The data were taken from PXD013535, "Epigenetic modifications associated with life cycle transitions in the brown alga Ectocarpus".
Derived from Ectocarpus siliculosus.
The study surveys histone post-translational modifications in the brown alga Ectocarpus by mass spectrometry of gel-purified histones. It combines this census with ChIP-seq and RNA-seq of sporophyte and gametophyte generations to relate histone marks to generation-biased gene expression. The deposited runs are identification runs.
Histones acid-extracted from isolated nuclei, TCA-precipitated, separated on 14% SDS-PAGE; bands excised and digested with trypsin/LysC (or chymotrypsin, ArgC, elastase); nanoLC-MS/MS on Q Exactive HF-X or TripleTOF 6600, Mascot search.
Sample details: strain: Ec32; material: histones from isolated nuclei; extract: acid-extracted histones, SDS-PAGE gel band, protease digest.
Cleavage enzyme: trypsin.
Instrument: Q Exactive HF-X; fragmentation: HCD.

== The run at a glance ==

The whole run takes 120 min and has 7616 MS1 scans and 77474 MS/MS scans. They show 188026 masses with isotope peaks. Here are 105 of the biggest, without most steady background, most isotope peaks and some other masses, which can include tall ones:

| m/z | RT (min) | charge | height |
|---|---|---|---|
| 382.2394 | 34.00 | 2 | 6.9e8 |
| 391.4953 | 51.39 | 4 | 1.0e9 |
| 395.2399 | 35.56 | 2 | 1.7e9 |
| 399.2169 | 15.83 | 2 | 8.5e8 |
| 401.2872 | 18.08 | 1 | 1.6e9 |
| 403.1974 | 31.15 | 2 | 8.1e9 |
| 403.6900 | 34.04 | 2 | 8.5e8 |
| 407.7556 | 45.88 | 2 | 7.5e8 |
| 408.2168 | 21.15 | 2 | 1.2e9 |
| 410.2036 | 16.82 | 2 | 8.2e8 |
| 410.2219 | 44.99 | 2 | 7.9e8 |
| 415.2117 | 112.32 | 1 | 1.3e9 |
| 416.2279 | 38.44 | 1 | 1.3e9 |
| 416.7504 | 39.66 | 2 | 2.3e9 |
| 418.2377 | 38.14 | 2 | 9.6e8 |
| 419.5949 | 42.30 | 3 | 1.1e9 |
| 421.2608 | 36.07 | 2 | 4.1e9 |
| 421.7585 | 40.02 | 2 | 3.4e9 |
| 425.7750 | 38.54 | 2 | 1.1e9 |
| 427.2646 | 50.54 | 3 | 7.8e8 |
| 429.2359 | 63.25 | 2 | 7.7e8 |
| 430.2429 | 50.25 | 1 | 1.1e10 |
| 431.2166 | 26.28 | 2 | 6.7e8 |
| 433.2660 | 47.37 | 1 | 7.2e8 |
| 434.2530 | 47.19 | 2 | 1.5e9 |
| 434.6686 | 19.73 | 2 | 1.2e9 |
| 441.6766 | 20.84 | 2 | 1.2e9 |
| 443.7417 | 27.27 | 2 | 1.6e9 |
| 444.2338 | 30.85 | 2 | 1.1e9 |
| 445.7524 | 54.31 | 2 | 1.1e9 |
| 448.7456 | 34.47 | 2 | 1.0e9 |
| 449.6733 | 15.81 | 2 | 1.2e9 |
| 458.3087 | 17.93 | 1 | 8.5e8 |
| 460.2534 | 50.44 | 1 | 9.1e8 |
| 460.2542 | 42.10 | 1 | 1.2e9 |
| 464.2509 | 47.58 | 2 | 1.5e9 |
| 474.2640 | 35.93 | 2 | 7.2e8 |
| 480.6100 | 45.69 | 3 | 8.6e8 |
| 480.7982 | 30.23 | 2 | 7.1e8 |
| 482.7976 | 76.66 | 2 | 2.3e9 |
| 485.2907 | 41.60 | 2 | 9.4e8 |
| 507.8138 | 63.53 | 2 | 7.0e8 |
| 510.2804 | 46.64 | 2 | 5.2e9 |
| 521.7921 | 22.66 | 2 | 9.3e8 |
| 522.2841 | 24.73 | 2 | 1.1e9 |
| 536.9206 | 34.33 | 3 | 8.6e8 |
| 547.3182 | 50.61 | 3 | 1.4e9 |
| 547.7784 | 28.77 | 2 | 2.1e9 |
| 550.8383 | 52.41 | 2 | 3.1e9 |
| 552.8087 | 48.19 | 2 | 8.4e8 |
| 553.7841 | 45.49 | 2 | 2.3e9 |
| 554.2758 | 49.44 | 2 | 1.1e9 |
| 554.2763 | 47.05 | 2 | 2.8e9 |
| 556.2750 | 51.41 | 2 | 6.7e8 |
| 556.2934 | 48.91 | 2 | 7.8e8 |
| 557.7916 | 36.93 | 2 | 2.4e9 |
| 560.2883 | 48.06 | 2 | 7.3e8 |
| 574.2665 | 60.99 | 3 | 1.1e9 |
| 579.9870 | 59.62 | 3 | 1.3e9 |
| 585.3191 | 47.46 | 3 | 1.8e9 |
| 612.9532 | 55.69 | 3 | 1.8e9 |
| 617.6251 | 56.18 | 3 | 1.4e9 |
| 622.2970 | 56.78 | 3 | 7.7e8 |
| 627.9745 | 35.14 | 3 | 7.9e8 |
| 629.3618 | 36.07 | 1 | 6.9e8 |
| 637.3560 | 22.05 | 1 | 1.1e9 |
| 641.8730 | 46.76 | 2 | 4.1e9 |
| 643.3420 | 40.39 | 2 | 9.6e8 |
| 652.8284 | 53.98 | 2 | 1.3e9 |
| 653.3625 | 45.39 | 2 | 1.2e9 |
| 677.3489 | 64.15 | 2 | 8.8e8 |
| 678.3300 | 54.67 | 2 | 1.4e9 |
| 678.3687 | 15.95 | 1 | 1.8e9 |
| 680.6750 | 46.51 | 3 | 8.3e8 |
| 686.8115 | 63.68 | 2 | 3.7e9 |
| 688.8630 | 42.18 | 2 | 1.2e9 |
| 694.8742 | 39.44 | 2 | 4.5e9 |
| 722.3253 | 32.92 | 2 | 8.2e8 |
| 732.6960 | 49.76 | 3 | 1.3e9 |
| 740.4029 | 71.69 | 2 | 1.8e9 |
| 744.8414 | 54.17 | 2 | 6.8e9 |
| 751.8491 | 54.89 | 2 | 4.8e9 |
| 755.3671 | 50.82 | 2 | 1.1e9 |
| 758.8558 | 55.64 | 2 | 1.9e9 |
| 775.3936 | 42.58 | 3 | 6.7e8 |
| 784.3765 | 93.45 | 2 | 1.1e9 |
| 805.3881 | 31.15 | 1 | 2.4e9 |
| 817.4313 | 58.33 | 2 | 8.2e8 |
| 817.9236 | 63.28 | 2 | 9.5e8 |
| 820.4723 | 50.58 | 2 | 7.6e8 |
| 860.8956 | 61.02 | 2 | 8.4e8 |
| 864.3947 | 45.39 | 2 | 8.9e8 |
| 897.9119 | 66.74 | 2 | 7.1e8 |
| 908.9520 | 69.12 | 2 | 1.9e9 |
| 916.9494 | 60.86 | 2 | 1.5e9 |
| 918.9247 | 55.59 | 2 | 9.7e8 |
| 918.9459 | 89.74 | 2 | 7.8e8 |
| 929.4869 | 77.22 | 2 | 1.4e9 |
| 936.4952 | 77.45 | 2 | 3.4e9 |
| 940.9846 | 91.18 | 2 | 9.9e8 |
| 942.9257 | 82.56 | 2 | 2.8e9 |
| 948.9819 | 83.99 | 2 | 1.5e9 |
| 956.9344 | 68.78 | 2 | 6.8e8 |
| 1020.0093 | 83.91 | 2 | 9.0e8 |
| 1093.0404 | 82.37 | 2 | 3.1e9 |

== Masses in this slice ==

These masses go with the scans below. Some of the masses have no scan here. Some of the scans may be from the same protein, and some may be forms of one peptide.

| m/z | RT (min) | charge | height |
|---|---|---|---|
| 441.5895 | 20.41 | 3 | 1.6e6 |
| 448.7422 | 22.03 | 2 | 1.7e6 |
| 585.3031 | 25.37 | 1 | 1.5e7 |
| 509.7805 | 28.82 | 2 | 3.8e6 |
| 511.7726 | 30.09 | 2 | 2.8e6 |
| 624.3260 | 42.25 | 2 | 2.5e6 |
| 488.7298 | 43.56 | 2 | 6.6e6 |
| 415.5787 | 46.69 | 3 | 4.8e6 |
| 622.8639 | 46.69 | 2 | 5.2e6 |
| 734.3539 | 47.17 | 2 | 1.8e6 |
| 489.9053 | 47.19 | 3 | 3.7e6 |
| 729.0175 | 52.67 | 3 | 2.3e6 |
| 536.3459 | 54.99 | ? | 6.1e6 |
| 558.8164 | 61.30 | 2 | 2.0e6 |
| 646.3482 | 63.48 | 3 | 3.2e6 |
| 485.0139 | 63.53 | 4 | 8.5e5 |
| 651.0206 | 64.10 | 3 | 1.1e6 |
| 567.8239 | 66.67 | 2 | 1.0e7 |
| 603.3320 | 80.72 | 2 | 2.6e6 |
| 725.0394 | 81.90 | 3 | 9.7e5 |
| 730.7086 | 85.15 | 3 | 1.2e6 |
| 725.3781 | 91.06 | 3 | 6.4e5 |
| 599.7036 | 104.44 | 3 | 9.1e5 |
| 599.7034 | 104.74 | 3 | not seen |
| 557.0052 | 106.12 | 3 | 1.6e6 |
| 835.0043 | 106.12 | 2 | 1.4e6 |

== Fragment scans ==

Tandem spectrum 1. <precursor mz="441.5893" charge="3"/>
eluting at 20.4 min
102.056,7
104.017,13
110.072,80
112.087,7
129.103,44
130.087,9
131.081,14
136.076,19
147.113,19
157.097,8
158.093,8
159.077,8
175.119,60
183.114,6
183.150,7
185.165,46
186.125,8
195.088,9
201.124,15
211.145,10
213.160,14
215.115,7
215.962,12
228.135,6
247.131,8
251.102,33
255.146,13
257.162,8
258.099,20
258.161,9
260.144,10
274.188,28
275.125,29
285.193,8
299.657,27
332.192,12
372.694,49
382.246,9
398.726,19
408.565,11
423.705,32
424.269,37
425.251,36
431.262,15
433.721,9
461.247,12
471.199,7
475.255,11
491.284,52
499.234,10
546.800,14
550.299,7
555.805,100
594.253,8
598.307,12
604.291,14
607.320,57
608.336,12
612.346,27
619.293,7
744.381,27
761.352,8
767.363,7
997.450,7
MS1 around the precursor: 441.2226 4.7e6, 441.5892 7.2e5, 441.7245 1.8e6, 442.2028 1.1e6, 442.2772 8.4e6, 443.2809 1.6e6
Peak identities: y10++ 555.805 | y1 175.119 | y9++ 491.284 | a2 185.165 | y11++ 612.346 | y7++ 398.726 | b2 213.160 | y10-H2O++ 546.800 | y11+++ 408.565 | y1-NH3 158.093 | immonium E 102.056 | immonium R-NH3 112.087
Likeliest peptide: VLEGKPAERPAR
Confidence: 90%
Alternative assignments: n/a
Source protein: Eukaryotic initiation factor 4G (EIF4G2, D7G664)

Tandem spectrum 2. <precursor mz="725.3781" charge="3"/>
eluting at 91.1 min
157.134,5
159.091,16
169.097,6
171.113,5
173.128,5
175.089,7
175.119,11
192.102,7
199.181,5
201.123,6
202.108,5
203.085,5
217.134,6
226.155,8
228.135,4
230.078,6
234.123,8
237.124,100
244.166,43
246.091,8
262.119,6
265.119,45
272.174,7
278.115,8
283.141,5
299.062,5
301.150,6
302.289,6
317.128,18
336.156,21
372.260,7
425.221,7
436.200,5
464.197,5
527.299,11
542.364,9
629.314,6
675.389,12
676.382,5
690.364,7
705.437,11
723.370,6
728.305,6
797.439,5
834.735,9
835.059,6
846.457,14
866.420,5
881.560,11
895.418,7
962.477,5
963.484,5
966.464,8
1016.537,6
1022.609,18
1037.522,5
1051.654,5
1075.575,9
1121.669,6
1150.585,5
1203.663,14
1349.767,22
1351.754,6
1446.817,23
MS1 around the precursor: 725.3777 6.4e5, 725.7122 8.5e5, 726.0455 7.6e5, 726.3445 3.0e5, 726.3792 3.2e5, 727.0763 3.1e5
Peak identities: a2 237.124 | b2 265.119 | y2 244.166 | y13 1446.817 | y12 1349.767 | b3 336.156 | int AMN 317.128 | y9 1022.609 | y12++ 675.389 | y6 705.437 | y5 542.364 | int MN 246.091 | y2-H2O 226.155 | int NF-CO 234.123 | int AM-CO 175.089 | int PPMV 425.221 | y3 372.260 | b6 728.305 | y10 1121.669 | int PPMVGF 629.314 | int NF 262.119 | int AM 203.085 | int GL 171.113 | y14++ 797.439 | int AMNF 464.197
Likeliest peptide: TYAMNFPPMVGFIYGLKPK
Confidence: 99%
Alternative assignments: n/a
Source protein: Rieske (2Fe-2S) domain-containing protein (Esi_0120_0020, D7FIF7)

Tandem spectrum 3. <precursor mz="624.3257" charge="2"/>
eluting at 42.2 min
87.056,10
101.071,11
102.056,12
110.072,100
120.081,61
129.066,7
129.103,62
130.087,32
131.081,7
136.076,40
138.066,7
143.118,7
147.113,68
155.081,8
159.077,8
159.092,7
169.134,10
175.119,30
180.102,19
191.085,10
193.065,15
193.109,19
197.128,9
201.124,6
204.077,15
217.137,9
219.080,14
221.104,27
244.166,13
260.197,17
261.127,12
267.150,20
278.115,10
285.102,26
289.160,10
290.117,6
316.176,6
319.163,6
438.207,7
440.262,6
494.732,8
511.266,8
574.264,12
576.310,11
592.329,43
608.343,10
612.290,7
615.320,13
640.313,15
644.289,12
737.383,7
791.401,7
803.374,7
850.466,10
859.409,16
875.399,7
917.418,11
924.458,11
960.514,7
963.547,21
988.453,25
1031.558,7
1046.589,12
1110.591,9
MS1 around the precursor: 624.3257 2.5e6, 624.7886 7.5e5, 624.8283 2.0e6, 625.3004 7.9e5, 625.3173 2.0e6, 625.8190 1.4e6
Peak identities: immonium H 110.072 | y1 147.113 | y1-H2O 129.103 | prec-CH4SO++ 592.329 | immonium Y 136.076 | y1-NH3 130.087 | b2-CH4SO 221.104 | b2 285.102 | b8 988.453 | y8 963.547 | y2 260.197 | b5 640.313 | prec-H2O++ 615.320 | immonium E 102.056 | y9-CH4SO 1046.589 | int M(ox)L 261.127 | b8-CH4SO 924.458 | b7 917.418 | immonium N 87.056 | y7 850.466 | int YN 278.115 | y5 608.343 | y9 1110.591 | b8++ 494.732 | b4 511.266 | b6 803.374 | y6 737.383
Likeliest peptide: HM(ox)LLEYNAIK
Confidence: 99%
Alternative assignments: n/a
Source protein: Uncharacterized protein (Esi_0113_0049, D8LD44)

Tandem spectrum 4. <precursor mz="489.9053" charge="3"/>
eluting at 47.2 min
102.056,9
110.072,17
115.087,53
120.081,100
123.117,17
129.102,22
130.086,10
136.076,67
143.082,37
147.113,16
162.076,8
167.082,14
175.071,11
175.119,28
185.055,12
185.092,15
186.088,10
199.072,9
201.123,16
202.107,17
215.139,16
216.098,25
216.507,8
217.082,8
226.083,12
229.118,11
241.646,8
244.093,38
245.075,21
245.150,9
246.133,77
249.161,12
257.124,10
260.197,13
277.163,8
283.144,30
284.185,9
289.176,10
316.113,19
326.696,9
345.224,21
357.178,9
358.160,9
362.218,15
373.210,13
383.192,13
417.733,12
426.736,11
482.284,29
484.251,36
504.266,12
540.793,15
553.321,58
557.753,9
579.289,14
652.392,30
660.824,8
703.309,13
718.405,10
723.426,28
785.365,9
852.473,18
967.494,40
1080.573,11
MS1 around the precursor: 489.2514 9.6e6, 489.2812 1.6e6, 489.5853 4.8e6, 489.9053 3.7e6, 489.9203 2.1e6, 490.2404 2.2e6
Peak identities: immonium F 120.081 | immonium Y 136.076 | a2 283.144 | immonium H 110.072 | y10++ 579.289 | y4 373.210 | immonium E 102.056 | y11++ 660.824
Likeliest peptide: FYTNFERHPSLG
Confidence: 90%
Alternative assignments: n/a
Source protein: Rieske (2Fe-2S) domain-containing protein (Esi_0120_0020, D7FIF7)

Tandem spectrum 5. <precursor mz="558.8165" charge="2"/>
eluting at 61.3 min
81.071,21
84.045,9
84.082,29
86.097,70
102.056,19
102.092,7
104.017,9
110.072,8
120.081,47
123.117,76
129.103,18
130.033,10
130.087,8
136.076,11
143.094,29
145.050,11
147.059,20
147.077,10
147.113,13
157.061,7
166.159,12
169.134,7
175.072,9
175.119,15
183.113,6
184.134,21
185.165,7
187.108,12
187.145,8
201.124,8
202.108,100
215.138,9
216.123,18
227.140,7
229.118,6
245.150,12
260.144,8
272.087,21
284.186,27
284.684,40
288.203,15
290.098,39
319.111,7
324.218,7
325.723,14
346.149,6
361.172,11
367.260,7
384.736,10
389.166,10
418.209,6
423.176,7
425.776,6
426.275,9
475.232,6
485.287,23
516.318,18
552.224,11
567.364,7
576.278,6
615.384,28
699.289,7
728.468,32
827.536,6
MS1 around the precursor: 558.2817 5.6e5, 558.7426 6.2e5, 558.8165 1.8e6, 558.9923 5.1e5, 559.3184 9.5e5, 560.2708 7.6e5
Peak identities: immonium L/I 86.097 | b3 290.098 | y6 728.468 | y5 615.384 | b3-H2O 272.087 | immonium E 102.056 | y4 516.318 | y1 175.119 | y2 288.203 | a4 361.172 | a2 147.077 | b4 389.166 | b2 175.072 | immonium E-H2O 84.045 | b2-H2O 157.061 | y7 827.536
Likeliest peptide: SSDVLVVELR
Confidence: 99%
Alternative assignments: n/a
Source protein: Rieske (2Fe-2S) domain-containing protein (Esi_0120_0020, D7FIF7)

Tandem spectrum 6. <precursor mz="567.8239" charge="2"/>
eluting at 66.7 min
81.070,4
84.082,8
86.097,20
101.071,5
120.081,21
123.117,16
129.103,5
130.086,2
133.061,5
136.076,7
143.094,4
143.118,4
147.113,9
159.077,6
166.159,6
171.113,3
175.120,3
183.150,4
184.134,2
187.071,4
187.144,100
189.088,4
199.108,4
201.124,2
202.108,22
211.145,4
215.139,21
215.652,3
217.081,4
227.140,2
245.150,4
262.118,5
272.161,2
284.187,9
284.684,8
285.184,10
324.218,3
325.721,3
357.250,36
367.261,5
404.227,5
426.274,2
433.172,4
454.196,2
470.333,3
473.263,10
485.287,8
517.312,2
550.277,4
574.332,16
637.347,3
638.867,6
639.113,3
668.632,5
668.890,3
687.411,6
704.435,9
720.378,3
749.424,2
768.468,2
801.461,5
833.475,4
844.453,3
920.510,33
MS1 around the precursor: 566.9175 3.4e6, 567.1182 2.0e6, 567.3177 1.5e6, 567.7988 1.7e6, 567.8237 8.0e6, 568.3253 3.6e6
Peak identities: a2 187.144 | y3 357.250 | y8 920.510 | immonium F 120.081 | b2 215.139 | immonium L/I 86.097 | y1 147.113 | y6 704.435 | immonium K-NH3 84.082 | y6-NH3 687.411 | y1-H2O 129.103 | y7 833.475 | int LP-CO 183.150 | int LP 211.145 | int SE 217.081 | int SE-CO 189.088 | y4 470.333 | y1-NH3 130.086 | int LS 201.124
Likeliest peptide: TLSESFLPIK
Confidence: 99%
Alternative assignments: n/a
Source protein: Rieske (2Fe-2S) domain-containing protein (Esi_0120_0020, D7FIF7)
Likely co-fragmented peptide: DAFNLGLATGR, charge 2, m/z 567.80; its peaks: y1 175.120 | b2 187.071 | y4 404.227 | y5 517.312 | y6 574.332 | y8 801.461

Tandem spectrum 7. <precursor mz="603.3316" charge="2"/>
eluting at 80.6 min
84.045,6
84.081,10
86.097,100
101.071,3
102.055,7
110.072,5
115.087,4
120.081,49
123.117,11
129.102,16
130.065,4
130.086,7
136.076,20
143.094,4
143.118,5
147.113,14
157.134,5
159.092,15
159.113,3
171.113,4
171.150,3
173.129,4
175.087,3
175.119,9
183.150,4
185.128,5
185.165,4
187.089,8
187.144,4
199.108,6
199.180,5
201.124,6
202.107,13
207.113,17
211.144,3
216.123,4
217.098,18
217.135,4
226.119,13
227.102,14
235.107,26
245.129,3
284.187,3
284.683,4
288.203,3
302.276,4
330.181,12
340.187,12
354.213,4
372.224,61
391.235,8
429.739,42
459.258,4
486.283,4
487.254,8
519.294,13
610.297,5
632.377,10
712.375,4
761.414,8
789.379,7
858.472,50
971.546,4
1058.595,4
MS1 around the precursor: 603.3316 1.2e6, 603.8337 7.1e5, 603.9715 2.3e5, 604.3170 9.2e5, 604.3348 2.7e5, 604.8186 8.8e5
Peak identities: immonium L/I 86.097 | y3 372.224 | y7 858.472 | immonium F 120.081 | y7++ 429.739 | b2 235.107 | b2-H2O 217.098 | a2 207.113 | y1-H2O 129.102 | y1 147.113 | int PE 227.102 | int PQ 226.119 | y4 519.294 | b3-H2O 330.181 | int LPE 340.187 | y5 632.377 | immonium K-NH3 84.081 | int PELF 487.254 | y6 761.414 | immonium E 102.055 | y1-NH3 130.086 | int PE-CO 199.108 | immonium E-H2O 84.045 | int SL 201.124 | y9 1058.595 | y3-H2O 354.213 | y8++ 486.283 | int SL-CO 173.129 | int LP-CO 183.150 | int FP-CO 217.135 | immonium Q 101.071 | int FP 245.129 | int LP 211.144
Likeliest peptide: FSLPELFPQK
Confidence: 99%
Alternative assignments: n/a
Source protein: Eukaryotic initiation factor 4G (EIF4G2, D7G664)

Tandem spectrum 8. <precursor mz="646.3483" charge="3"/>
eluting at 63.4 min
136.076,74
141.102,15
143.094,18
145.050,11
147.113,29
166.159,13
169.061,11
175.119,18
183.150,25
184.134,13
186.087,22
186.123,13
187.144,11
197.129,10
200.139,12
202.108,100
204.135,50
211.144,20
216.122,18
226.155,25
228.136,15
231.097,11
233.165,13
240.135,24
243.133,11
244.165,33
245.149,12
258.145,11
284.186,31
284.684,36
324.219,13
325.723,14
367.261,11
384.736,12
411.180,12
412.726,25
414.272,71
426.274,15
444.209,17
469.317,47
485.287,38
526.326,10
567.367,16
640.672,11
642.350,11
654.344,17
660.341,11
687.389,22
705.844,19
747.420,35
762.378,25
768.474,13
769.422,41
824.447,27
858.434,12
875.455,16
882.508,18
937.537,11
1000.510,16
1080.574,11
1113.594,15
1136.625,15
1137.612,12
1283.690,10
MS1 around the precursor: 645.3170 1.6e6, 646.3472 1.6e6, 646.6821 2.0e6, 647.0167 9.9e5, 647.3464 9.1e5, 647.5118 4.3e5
Peak identities: y4 414.272 | y2 204.135 | y14++ 747.420 | y1 147.113 | y7 824.447 | y7++ 412.726 | b2-H2O 240.135 | y6 687.389 | b13++ 705.844 | b6 654.344 | b4 444.209 | b10 1000.510 | y11 1136.625 | b11 1113.594 | y2-H2O 186.123 | b8 858.434 | int LHC(cam) 411.180 | y12++ 642.350 | y8 937.537 | b2 258.145 | prec-NH3+++ 640.672 | y12 1283.690
Likeliest peptide: KEGEPLFGAALHC(cam)IPLGK
Confidence: 99%
Alternative assignments: n/a
Source protein: Rieske (2Fe-2S) domain-containing protein (Esi_0120_0020, D7FIF7)

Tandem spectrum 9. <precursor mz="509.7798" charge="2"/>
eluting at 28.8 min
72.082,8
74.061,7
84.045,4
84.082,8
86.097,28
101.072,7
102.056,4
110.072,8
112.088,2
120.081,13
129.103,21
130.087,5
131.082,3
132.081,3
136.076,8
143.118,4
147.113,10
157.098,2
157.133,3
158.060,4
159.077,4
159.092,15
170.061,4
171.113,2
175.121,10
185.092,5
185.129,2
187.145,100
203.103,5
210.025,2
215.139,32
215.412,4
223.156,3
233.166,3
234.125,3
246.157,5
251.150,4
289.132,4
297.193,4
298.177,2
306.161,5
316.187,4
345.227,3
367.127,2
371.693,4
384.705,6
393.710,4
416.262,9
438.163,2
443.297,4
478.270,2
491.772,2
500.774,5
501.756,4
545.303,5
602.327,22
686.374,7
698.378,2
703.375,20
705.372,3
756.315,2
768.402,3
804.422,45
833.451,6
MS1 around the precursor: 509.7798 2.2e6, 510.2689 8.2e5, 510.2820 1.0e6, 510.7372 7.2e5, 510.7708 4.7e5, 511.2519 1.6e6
Peak identities: a2 187.145 | y8 804.422 | b2 215.139 | immonium L/I 86.097 | y6 602.327 | y7 703.375 | y1 175.121 | y4 416.262 | immonium V 72.082 | a1 74.061 | y5 545.303 | prec-H2O++ 500.774 | int TT 203.103 | y2 246.157 | int TT-H2O 185.092 | immonium E-H2O 84.045 | int TG 159.077 | b3 316.187 | int AV-CO 143.118 | y8-H2O++ 393.710 | immonium E 102.056 | y3 345.227 | int TG-CO 131.082 | int AV 171.113 | b3-H2O 298.177 | immonium R-NH3 112.088
Likeliest peptide: TLTTGEAVAR
Confidence: 99%
Alternative assignments: n/a
Source protein: Uncharacterized protein (Esi_0113_0049, D8LD44)

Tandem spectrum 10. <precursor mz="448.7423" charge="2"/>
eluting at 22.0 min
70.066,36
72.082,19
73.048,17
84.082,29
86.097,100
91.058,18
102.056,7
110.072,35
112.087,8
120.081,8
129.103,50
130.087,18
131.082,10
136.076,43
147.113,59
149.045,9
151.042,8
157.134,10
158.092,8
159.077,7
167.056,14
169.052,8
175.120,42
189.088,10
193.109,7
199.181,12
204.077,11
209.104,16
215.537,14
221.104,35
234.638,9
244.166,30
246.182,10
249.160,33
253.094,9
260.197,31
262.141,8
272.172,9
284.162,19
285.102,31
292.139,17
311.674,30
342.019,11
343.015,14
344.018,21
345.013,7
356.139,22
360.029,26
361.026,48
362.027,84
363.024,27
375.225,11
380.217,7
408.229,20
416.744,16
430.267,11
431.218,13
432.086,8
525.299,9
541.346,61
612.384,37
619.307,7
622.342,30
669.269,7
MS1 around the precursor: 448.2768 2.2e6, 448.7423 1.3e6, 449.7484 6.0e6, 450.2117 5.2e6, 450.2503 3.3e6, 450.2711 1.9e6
Peak identities: immonium L/I 86.097 | y5 541.346 | y1 175.120 | y6 612.384 | immonium P 70.066 | immonium H 110.072 | b2-CH4SO 221.104 | b2 285.102 | b3 356.139 | immonium V 72.082 | b3-CH4SO 292.139 | prec-CH4SO++ 416.744 | y7++ 375.225 | immonium R-NH3 112.087 | y1-NH3 158.092
Likeliest peptide: M(ox)HAPGVIR
Confidence: 98%
Alternative assignments: n/a
Source protein: Rieske (2Fe-2S) domain-containing protein (Esi_0120_0020, D7FIF7)

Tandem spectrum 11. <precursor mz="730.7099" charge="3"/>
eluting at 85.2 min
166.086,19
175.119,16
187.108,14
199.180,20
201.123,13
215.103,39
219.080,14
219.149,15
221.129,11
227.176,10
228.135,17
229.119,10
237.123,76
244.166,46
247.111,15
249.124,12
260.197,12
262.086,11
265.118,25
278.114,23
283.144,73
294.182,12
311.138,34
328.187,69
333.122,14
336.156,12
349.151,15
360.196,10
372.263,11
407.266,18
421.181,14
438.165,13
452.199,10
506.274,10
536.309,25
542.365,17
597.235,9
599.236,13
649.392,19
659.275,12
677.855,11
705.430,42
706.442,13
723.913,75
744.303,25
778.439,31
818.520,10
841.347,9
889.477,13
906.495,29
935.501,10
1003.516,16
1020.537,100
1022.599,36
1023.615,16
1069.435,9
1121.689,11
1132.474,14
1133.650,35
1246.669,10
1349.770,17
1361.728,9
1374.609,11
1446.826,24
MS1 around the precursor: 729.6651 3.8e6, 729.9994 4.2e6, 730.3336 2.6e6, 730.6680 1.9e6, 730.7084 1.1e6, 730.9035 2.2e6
Relative to scan 2, this peptide measures about 16.00 Da heavier. Shared peaks include that scan's y2, y3, y5, y6, y9, y10, y12 and y13. Shifted by that mass: that scan's b6 to 744.303.
Peak identities: a2 237.123 | y13++ 723.913 | y2 244.166 | y6 705.430 | y9 1022.599 | b6 744.303 | b2 265.118 | y13 1446.826 | y5 542.365 | y12 1349.770 | b2-H2O 247.111 | int AM(ox)N 333.122 | b3 336.156 | y10 1121.689 | y3 372.263 | y7 818.520 | b9 1069.435 | b7 841.347 | b5 597.235
Likeliest peptide: TYAM(ox)NFPPMVGFIYGLKPK
Confidence: 99%
Alternative assignments: n/a
Source protein: Rieske (2Fe-2S) domain-containing protein (Esi_0120_0020, D7FIF7)
Likely co-fragmented peptide: VDLLNQEIEFLK, charge 2, m/z 730.90; its peaks: b2 215.103 | y2 260.197 | b3 328.187 | y3 407.266 | y4 536.309 | y5 649.392 | y6 778.439 | y7 906.495 | y8 1020.537 | y11 1361.728

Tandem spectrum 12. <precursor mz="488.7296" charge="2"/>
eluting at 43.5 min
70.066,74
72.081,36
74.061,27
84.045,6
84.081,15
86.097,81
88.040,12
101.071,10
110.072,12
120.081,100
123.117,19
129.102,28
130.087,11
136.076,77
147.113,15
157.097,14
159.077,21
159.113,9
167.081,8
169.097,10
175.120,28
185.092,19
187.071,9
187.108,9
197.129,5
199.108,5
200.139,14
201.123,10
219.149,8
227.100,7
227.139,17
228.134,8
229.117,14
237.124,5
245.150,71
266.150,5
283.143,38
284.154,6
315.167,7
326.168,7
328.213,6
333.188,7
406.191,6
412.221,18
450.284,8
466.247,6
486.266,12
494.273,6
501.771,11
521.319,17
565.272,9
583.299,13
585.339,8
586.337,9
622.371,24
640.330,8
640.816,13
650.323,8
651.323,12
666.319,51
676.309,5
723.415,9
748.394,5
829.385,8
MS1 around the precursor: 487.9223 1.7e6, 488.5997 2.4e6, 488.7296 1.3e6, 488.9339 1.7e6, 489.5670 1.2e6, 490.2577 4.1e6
Peak identities: immonium F 120.081 | immonium Y 136.076 | y5 666.319 | y4++ 283.143 | y1 175.120 | immonium T 74.061 | y4 565.272 | y6 829.385 | y6-H2O++ 406.191 | immonium E-H2O 84.045
Likeliest peptide: FYTNFER
Confidence: 90%
Alternative assignments: n/a
Source protein: Rieske (2Fe-2S) domain-containing protein (Esi_0120_0020, D7FIF7)

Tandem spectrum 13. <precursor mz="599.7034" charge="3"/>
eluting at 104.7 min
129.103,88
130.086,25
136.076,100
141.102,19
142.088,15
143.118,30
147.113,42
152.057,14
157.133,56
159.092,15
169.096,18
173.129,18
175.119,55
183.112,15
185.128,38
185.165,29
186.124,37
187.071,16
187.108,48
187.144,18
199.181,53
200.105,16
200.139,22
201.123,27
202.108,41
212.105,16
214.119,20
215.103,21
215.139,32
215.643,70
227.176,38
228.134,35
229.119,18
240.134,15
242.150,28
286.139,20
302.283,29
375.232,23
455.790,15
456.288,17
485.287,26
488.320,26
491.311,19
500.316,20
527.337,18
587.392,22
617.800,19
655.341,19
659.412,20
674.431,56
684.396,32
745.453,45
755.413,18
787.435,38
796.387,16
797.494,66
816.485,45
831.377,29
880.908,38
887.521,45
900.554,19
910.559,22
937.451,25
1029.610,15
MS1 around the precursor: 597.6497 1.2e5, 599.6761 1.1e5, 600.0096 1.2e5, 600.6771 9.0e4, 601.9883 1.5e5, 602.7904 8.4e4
Peak identities: b9 797.494 | y6 674.431 | y1 175.119 | y8 816.485 | y9 887.521 | y7 745.453 | b2 186.124 | int GGL 228.134 | b8 684.396 | int GLA 242.150 | y4 488.320 | y3 375.232 | y5 587.392 | b10 910.559 | int AAA 214.119 | b11++ 491.311 | b2-NH3 169.096 | b10++ 455.790
Likeliest peptide: KGGLAVSALLAAASVLLSR
Confidence: 99%
Alternative assignments: n/a
Source protein: Rieske (2Fe-2S) domain-containing protein (Esi_0120_0020, D7FIF7)

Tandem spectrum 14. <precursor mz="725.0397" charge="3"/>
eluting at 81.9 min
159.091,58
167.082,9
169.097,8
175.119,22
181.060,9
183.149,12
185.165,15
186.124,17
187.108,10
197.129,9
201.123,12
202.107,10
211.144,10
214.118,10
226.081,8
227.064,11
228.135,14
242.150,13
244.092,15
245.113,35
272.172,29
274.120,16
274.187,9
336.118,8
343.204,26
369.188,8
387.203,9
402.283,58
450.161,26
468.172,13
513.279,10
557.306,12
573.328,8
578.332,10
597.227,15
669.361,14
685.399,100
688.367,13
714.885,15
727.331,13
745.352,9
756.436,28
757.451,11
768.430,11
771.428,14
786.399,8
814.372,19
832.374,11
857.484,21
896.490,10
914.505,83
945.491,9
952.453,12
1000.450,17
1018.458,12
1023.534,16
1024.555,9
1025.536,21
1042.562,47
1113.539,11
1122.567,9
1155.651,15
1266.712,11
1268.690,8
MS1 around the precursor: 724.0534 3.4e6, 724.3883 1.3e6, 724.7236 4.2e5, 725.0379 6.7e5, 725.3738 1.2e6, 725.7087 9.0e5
Peak identities: y6 685.399 | y9 914.505 | immonium W 159.091 | y3 402.283 | y10 1042.562 | y7 756.436 | y6++ 343.204 | y8 857.484 | y10-NH3 1025.536 | b8-H2O 814.372 | b9-H2O 1000.450 | int SW 274.120 | y11 1155.651 | b2 244.092 | y13++ 714.885 | y14++ 771.428 | int LQ 242.150 | b5-NH3 468.172 | b9 1018.458 | int LS 201.123 | b2-NH3 227.064 | b10-H2O 1113.539 | y9-H2O 896.490 | y11++ 578.332 | y10-NH3++ 513.279 | int LSW 387.203 | y10-H2O 1024.555 | b7 745.352 | int AP 169.097 | b2-H2O 226.081
Likeliest peptide: QDGPSFLSWLQGTAPADVRK
Confidence: 99%
Alternative assignments: n/a
Source protein: Eukaryotic initiation factor 4G (EIF4G2, D7G664)

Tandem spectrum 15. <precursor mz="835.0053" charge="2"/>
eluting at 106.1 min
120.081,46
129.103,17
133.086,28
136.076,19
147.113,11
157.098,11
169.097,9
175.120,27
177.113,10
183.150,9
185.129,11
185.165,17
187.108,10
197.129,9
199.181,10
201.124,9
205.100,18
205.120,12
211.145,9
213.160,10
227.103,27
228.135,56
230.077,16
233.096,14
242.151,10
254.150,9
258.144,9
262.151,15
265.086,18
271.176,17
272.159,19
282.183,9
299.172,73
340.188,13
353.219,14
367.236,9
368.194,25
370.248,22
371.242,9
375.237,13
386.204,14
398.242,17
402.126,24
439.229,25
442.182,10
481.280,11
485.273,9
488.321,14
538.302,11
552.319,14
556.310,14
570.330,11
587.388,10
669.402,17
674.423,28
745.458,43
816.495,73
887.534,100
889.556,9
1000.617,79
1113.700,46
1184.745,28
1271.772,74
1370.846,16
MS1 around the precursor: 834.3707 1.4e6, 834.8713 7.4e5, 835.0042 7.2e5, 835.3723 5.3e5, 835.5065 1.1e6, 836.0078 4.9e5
Against scan 13, the neutral mass is about 128.09 Da lighter. Recurring here: that scan's y1, y3, y4, y5, y6, y7, y8 and y9. Shifted by that mass: scan 13's b8 to 556.310 (b7 here), b9 to 669.402 (b8 here).
Peak identities: y9 887.534 | y10 1000.617 | y13 1271.772 | y8 816.495 | b4 299.172 | b3 228.135 | y11 1113.700 | y7 745.458 | y12 1184.745 | y6 674.423 | y1 175.120 | a5 370.248 | b5 398.242 | a4 271.176 | int VL-CO 185.165 | b8 669.402 | y14 1370.846 | y2 262.151 | b7 556.310 | y4 488.321 | y3 375.237 | int LA 185.129 | b7-H2O 538.302 | int VS 187.108 | y5 587.388 | int VL 213.160 | int GLA 242.151 | int LS 201.124 | b6 485.273 | int AVS 258.144 | int VS-H2O 169.097
Likeliest peptide: GGLAVSALLAAASVLLSR
Confidence: 99%
Alternative assignments: n/a
Source protein: Rieske (2Fe-2S) domain-containing protein (Esi_0120_0020, D7FIF7)

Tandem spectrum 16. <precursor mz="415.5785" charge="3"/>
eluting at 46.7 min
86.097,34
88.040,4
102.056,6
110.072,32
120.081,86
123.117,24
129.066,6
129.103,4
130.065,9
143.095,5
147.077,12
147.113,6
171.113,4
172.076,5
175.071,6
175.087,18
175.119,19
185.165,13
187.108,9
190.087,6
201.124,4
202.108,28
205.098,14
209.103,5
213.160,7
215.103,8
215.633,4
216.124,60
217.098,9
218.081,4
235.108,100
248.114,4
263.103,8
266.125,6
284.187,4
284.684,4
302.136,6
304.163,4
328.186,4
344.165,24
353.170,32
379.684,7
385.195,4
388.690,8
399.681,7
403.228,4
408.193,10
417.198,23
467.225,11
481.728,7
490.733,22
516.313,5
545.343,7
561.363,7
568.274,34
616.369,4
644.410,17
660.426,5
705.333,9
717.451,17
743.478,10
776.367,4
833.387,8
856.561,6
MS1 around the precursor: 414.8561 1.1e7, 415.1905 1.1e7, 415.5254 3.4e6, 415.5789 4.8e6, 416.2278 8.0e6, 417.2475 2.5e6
Compared with scan 5, the neutral mass is about 128.10 Da heavier. The peaks in common include scan 5's b2. Moved by the same mass: scan 5's y4 to 644.410 (y5 here), y5 to 743.478 (y6 here), y6 to 856.561 (y7 here).
Peak identities: immonium L/I 86.097 | y5 644.410 | a2 147.077 | y6 743.478 | y4 545.343 | immonium E 102.056 | y7 856.561 | b2 175.071 | y1 147.113 | y1-H2O 129.103 | immonium D 88.040
Likeliest peptide: SSDVLVVELRK
Confidence: 90%
Alternative assignments: n/a
Source protein: Rieske (2Fe-2S) domain-containing protein (Esi_0120_0020, D7FIF7)
Likely co-fragmented peptide: DFFGAHTYER, charge 3, m/z 414.86; its peaks: y1 175.119 | b2 263.103 | y2 304.163 | y3 467.225 | y4 568.274 | y5 705.333 | y6 776.367 | y7 833.387

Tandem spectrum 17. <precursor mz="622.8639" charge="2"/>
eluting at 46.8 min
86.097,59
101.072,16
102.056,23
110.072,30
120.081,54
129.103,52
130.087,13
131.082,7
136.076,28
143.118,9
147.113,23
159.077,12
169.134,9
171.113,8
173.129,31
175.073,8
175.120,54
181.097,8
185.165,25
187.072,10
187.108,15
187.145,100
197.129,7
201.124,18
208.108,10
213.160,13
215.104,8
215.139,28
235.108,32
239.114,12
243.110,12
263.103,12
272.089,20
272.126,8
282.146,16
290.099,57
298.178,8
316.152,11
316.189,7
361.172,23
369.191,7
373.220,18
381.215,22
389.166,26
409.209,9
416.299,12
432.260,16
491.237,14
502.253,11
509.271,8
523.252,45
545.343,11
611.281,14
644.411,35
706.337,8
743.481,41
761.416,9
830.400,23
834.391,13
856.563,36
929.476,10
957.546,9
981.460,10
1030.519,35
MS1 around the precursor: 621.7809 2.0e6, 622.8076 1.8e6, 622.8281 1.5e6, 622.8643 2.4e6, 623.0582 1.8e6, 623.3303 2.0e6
Same neutral mass as scan 16, in a different charge state and at about the same time. Shared peaks include that scan's b2, y1, y4, y5, y6 and y7.
Peak identities: immonium L/I 86.097 | b3 290.099 | y1-H2O 129.103 | y6 743.481 | y7 856.563 | y5 644.411 | b4 389.166 | immonium E 102.056 | a4 361.172 | y1 147.113 | b3-H2O 272.089 | y1-NH3 130.087 | y3 416.299 | b5 502.253 | y4 545.343 | b2 175.073
Likeliest peptide: SSDVLVVELRK
Confidence: 99%
Alternative assignments: n/a
Source protein: Rieske (2Fe-2S) domain-containing protein (Esi_0120_0020, D7FIF7)

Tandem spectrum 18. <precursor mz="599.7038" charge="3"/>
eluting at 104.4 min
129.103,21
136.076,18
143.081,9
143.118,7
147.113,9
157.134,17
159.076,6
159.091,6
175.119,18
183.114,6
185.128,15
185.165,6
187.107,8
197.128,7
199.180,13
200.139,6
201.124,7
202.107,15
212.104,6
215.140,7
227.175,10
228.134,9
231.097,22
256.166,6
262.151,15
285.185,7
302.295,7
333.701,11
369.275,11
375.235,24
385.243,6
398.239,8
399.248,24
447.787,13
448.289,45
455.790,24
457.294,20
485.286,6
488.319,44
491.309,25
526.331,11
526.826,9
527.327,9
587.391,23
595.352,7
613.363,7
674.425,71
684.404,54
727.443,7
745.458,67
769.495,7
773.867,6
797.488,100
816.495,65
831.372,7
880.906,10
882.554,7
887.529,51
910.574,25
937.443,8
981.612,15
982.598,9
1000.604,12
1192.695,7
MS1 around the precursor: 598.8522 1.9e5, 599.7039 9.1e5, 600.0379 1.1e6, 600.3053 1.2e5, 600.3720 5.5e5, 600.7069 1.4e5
The same precursor as scan 13 and at about the same time. The peaks in common include scan 13's y1, y3, y4, y5, y6, y7, y8 and y9.
Peak identities: b9 797.488 | y6 674.425 | y7 745.458 | y8 816.495 | b8 684.404 | y9 887.529 | y4 488.319 | b10 910.574 | b11++ 491.309 | y3 375.235 | b9++ 399.248 | b10++ 455.790 | y5 587.391 | y1 175.119 | int LA-CO 157.134 | b11 981.612 | y2 262.151 | int LA 185.128 | int LL-CO 199.180 | b8-H2O++ 333.701 | b6 526.331 | int LL 227.175 | y10-H2O 982.598 | b12++ M+1 527.327 | int GGL 228.134 | int AA 143.081 | b12++ 526.826 | int VS 187.107 | b7-H2O 595.352 | int LS 201.124 | b7 613.363 | y7-H2O 727.443 | b14-H2O 1192.695 | a9 769.495 | int LS-H2O 183.114 | int SALL 385.243 | int SA 159.076 | int LAA 256.166
Likeliest peptide: KGGLAVSALLAAASVLLSR
Confidence: 99%
Alternative assignments: n/a
Source protein: Rieske (2Fe-2S) domain-containing protein (Esi_0120_0020, D7FIF7)

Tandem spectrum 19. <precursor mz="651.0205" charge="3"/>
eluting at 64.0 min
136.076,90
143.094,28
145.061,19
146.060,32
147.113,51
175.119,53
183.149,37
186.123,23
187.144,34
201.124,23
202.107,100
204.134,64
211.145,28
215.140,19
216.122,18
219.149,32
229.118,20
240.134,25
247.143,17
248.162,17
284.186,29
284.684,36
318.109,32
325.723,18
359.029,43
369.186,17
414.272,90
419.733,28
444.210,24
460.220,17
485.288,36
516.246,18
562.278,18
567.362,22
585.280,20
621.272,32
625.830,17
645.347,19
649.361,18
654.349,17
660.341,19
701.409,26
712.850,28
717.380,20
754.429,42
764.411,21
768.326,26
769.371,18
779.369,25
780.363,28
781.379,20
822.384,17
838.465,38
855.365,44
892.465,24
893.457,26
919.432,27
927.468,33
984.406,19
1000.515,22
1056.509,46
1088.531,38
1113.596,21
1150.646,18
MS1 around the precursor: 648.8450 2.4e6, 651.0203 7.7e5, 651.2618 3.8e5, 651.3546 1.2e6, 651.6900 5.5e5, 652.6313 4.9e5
Relative to scan 8, the neutral mass is about 14.02 Da heavier. Recurring here: that scan's b4, b6, b10, b11, y1, y2 and y4. Moved by the same mass, divided by the ion's charge: scan 8's b13++ to 712.850, y6 to 701.409, y7 to 838.465, y7++ to 419.733, y11 to 1150.646.
Peak identities: y4 414.272 | y2 204.134 | y1 147.113 | y14++ 754.429 | y7 838.465 | y7++ 419.733 | b13++ 712.850 | y6 701.409 | b2-H2O 240.134 | b4 444.210 | y2-H2O 186.123 | b10 1000.515 | b11 1113.596 | prec-NH3+++ 645.347 | y12++ 649.361 | y11 1150.646 | b6 654.349 | b12++ 625.830
Likeliest peptide: KEGEPLFGAALHC(pam)IPLGK
Confidence: 90%
Alternative assignments: n/a
Source protein: Rieske (2Fe-2S) domain-containing protein (Esi_0120_0020, D7FIF7)

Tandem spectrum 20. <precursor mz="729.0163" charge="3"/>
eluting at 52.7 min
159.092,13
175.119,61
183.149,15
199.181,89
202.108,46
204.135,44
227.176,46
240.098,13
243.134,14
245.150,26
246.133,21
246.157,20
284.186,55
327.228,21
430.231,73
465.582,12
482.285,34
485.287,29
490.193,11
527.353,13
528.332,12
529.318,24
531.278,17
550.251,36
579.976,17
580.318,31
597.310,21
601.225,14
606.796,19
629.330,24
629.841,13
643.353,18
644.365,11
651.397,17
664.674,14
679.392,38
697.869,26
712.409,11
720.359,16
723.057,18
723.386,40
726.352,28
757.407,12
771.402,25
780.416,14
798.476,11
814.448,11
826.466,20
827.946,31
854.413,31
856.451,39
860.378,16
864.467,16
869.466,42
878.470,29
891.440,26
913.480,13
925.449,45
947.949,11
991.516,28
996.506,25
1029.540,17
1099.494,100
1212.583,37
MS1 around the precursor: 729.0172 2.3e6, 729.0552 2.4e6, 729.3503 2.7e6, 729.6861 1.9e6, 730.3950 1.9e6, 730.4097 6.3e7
Peak identities: y9 1099.494 | a2 199.181 | y1 175.119 | b2 227.176 | y8 925.449 | y10 1212.583 | y9++ 550.251 | y4 482.285 | y7 854.413 | y6 726.352 | y5 597.310 | y2 246.157 | y10++ 606.796 | y12++ 720.359 | b7 860.378 | int DM(ox)NL 490.193
Likeliest peptide: ILEQDM(ox)NLIC(pam)AQEDHVAR
Confidence: 75%
Alternative assignments: n/a
Source protein: Rieske (2Fe-2S) domain-containing protein (Esi_0120_0020, D7FIF7), if the peptide is right

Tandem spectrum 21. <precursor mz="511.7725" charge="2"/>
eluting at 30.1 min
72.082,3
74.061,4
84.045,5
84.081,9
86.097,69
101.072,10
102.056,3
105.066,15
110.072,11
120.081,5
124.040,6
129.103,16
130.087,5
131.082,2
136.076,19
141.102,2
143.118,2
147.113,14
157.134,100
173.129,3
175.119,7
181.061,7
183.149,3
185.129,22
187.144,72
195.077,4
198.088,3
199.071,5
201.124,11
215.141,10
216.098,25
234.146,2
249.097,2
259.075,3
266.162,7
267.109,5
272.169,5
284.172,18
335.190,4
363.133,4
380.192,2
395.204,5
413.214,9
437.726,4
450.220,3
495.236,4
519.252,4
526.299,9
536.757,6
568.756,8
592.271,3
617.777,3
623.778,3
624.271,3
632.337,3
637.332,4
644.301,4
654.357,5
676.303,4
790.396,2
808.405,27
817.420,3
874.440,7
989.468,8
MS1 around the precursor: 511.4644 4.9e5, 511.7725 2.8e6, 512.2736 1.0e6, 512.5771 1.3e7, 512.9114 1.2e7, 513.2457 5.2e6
Peak identities: a2 187.144 | immonium L/I 86.097 | y8 808.405 | y1-H2O 129.103 | y1 147.113 | b2 215.141 | immonium K-NH3 84.081 | y1-NH3 130.087 | y3 335.190 | a1 74.061 | y4 450.220 | y8-H2O 790.396 | y2 234.146
Likeliest peptide: TIGSTLDTSK
Confidence: 99%
Alternative assignments: n/a
Source protein: Eukaryotic initiation factor 4G (EIF4G2, D7G664)

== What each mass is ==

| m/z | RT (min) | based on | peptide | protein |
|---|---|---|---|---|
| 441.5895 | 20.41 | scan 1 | VLEGKPAERPAR | EIF4G2 |
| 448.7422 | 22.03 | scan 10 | M(ox)HAPGVIR | Rieske (2Fe-2S) domain-containing protein (D7FIF7) |
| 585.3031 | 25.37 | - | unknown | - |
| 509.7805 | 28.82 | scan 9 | TLTTGEAVAR | Uncharacterized protein (D8LD44) |
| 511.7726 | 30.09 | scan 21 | TIGSTLDTSK | EIF4G2 |
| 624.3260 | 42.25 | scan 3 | HM(ox)LLEYNAIK | Uncharacterized protein (D8LD44) |
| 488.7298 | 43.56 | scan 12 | FYTNFER | Rieske (2Fe-2S) domain-containing protein (D7FIF7) |
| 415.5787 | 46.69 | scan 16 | SSDVLVVELRK | Rieske (2Fe-2S) domain-containing protein (D7FIF7) |
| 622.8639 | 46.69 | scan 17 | SSDVLVVELRK | Rieske (2Fe-2S) domain-containing protein (D7FIF7) |
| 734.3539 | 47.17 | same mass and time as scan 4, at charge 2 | FYTNFERHPSLG | Rieske (2Fe-2S) domain-containing protein (D7FIF7) |
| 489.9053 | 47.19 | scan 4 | FYTNFERHPSLG | Rieske (2Fe-2S) domain-containing protein (D7FIF7) |
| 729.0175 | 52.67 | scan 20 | ILEQDM(ox)NLIC(pam)AQEDHVAR (uncertain) | Rieske (2Fe-2S) domain-containing protein (D7FIF7), if the peptide is right |
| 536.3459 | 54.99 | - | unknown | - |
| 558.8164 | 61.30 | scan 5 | SSDVLVVELR | Rieske (2Fe-2S) domain-containing protein (D7FIF7) |
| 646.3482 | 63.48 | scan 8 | KEGEPLFGAALHC(cam)IPLGK | Rieske (2Fe-2S) domain-containing protein (D7FIF7) |
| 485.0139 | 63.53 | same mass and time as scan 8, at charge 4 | KEGEPLFGAALHC(cam)IPLGK | Rieske (2Fe-2S) domain-containing protein (D7FIF7) |
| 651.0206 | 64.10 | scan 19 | KEGEPLFGAALHC(pam)IPLGK | Rieske (2Fe-2S) domain-containing protein (D7FIF7) |
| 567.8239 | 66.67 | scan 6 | TLSESFLPIK | Rieske (2Fe-2S) domain-containing protein (D7FIF7) |
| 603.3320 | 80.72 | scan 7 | FSLPELFPQK | EIF4G2 |
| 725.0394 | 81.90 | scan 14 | QDGPSFLSWLQGTAPADVRK | EIF4G2 |
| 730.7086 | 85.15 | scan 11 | TYAM(ox)NFPPMVGFIYGLKPK | Rieske (2Fe-2S) domain-containing protein (D7FIF7) |
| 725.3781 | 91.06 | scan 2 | TYAMNFPPMVGFIYGLKPK | Rieske (2Fe-2S) domain-containing protein (D7FIF7) |
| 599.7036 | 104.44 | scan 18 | KGGLAVSALLAAASVLLSR | Rieske (2Fe-2S) domain-containing protein (D7FIF7) |
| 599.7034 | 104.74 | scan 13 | KGGLAVSALLAAASVLLSR | Rieske (2Fe-2S) domain-containing protein (D7FIF7) |
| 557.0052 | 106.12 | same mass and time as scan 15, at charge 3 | GGLAVSALLAAASVLLSR | Rieske (2Fe-2S) domain-containing protein (D7FIF7) |
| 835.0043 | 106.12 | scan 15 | GGLAVSALLAAASVLLSR | Rieske (2Fe-2S) domain-containing protein (D7FIF7) |

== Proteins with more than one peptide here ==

- Scans 1, 7, 14 and 21: 4 peptides of Eukaryotic initiation factor 4G (EIF4G2, D7G664). These scans cover residues 89-98, 328-339, 383-392 and 425-444 of its 610 residues.
- Scans 2, 4, 5, 6, 8, 10, 11, 12, 13, 15, 16, 17, 18 and 19: 10 peptides of Rieske (2Fe-2S) domain-containing protein (Esi_0120_0020, D7FIF7). These scans cover residues 43-50, 57-74, 83-101, 132-152, 216-234 and 278-289 of its 289 residues. Scan 20 may belong here too.
- Scans 3 and 9: 2 peptides of Uncharacterized protein (Esi_0113_0049, D8LD44). These scans cover residues 171-190 of its 319 residues.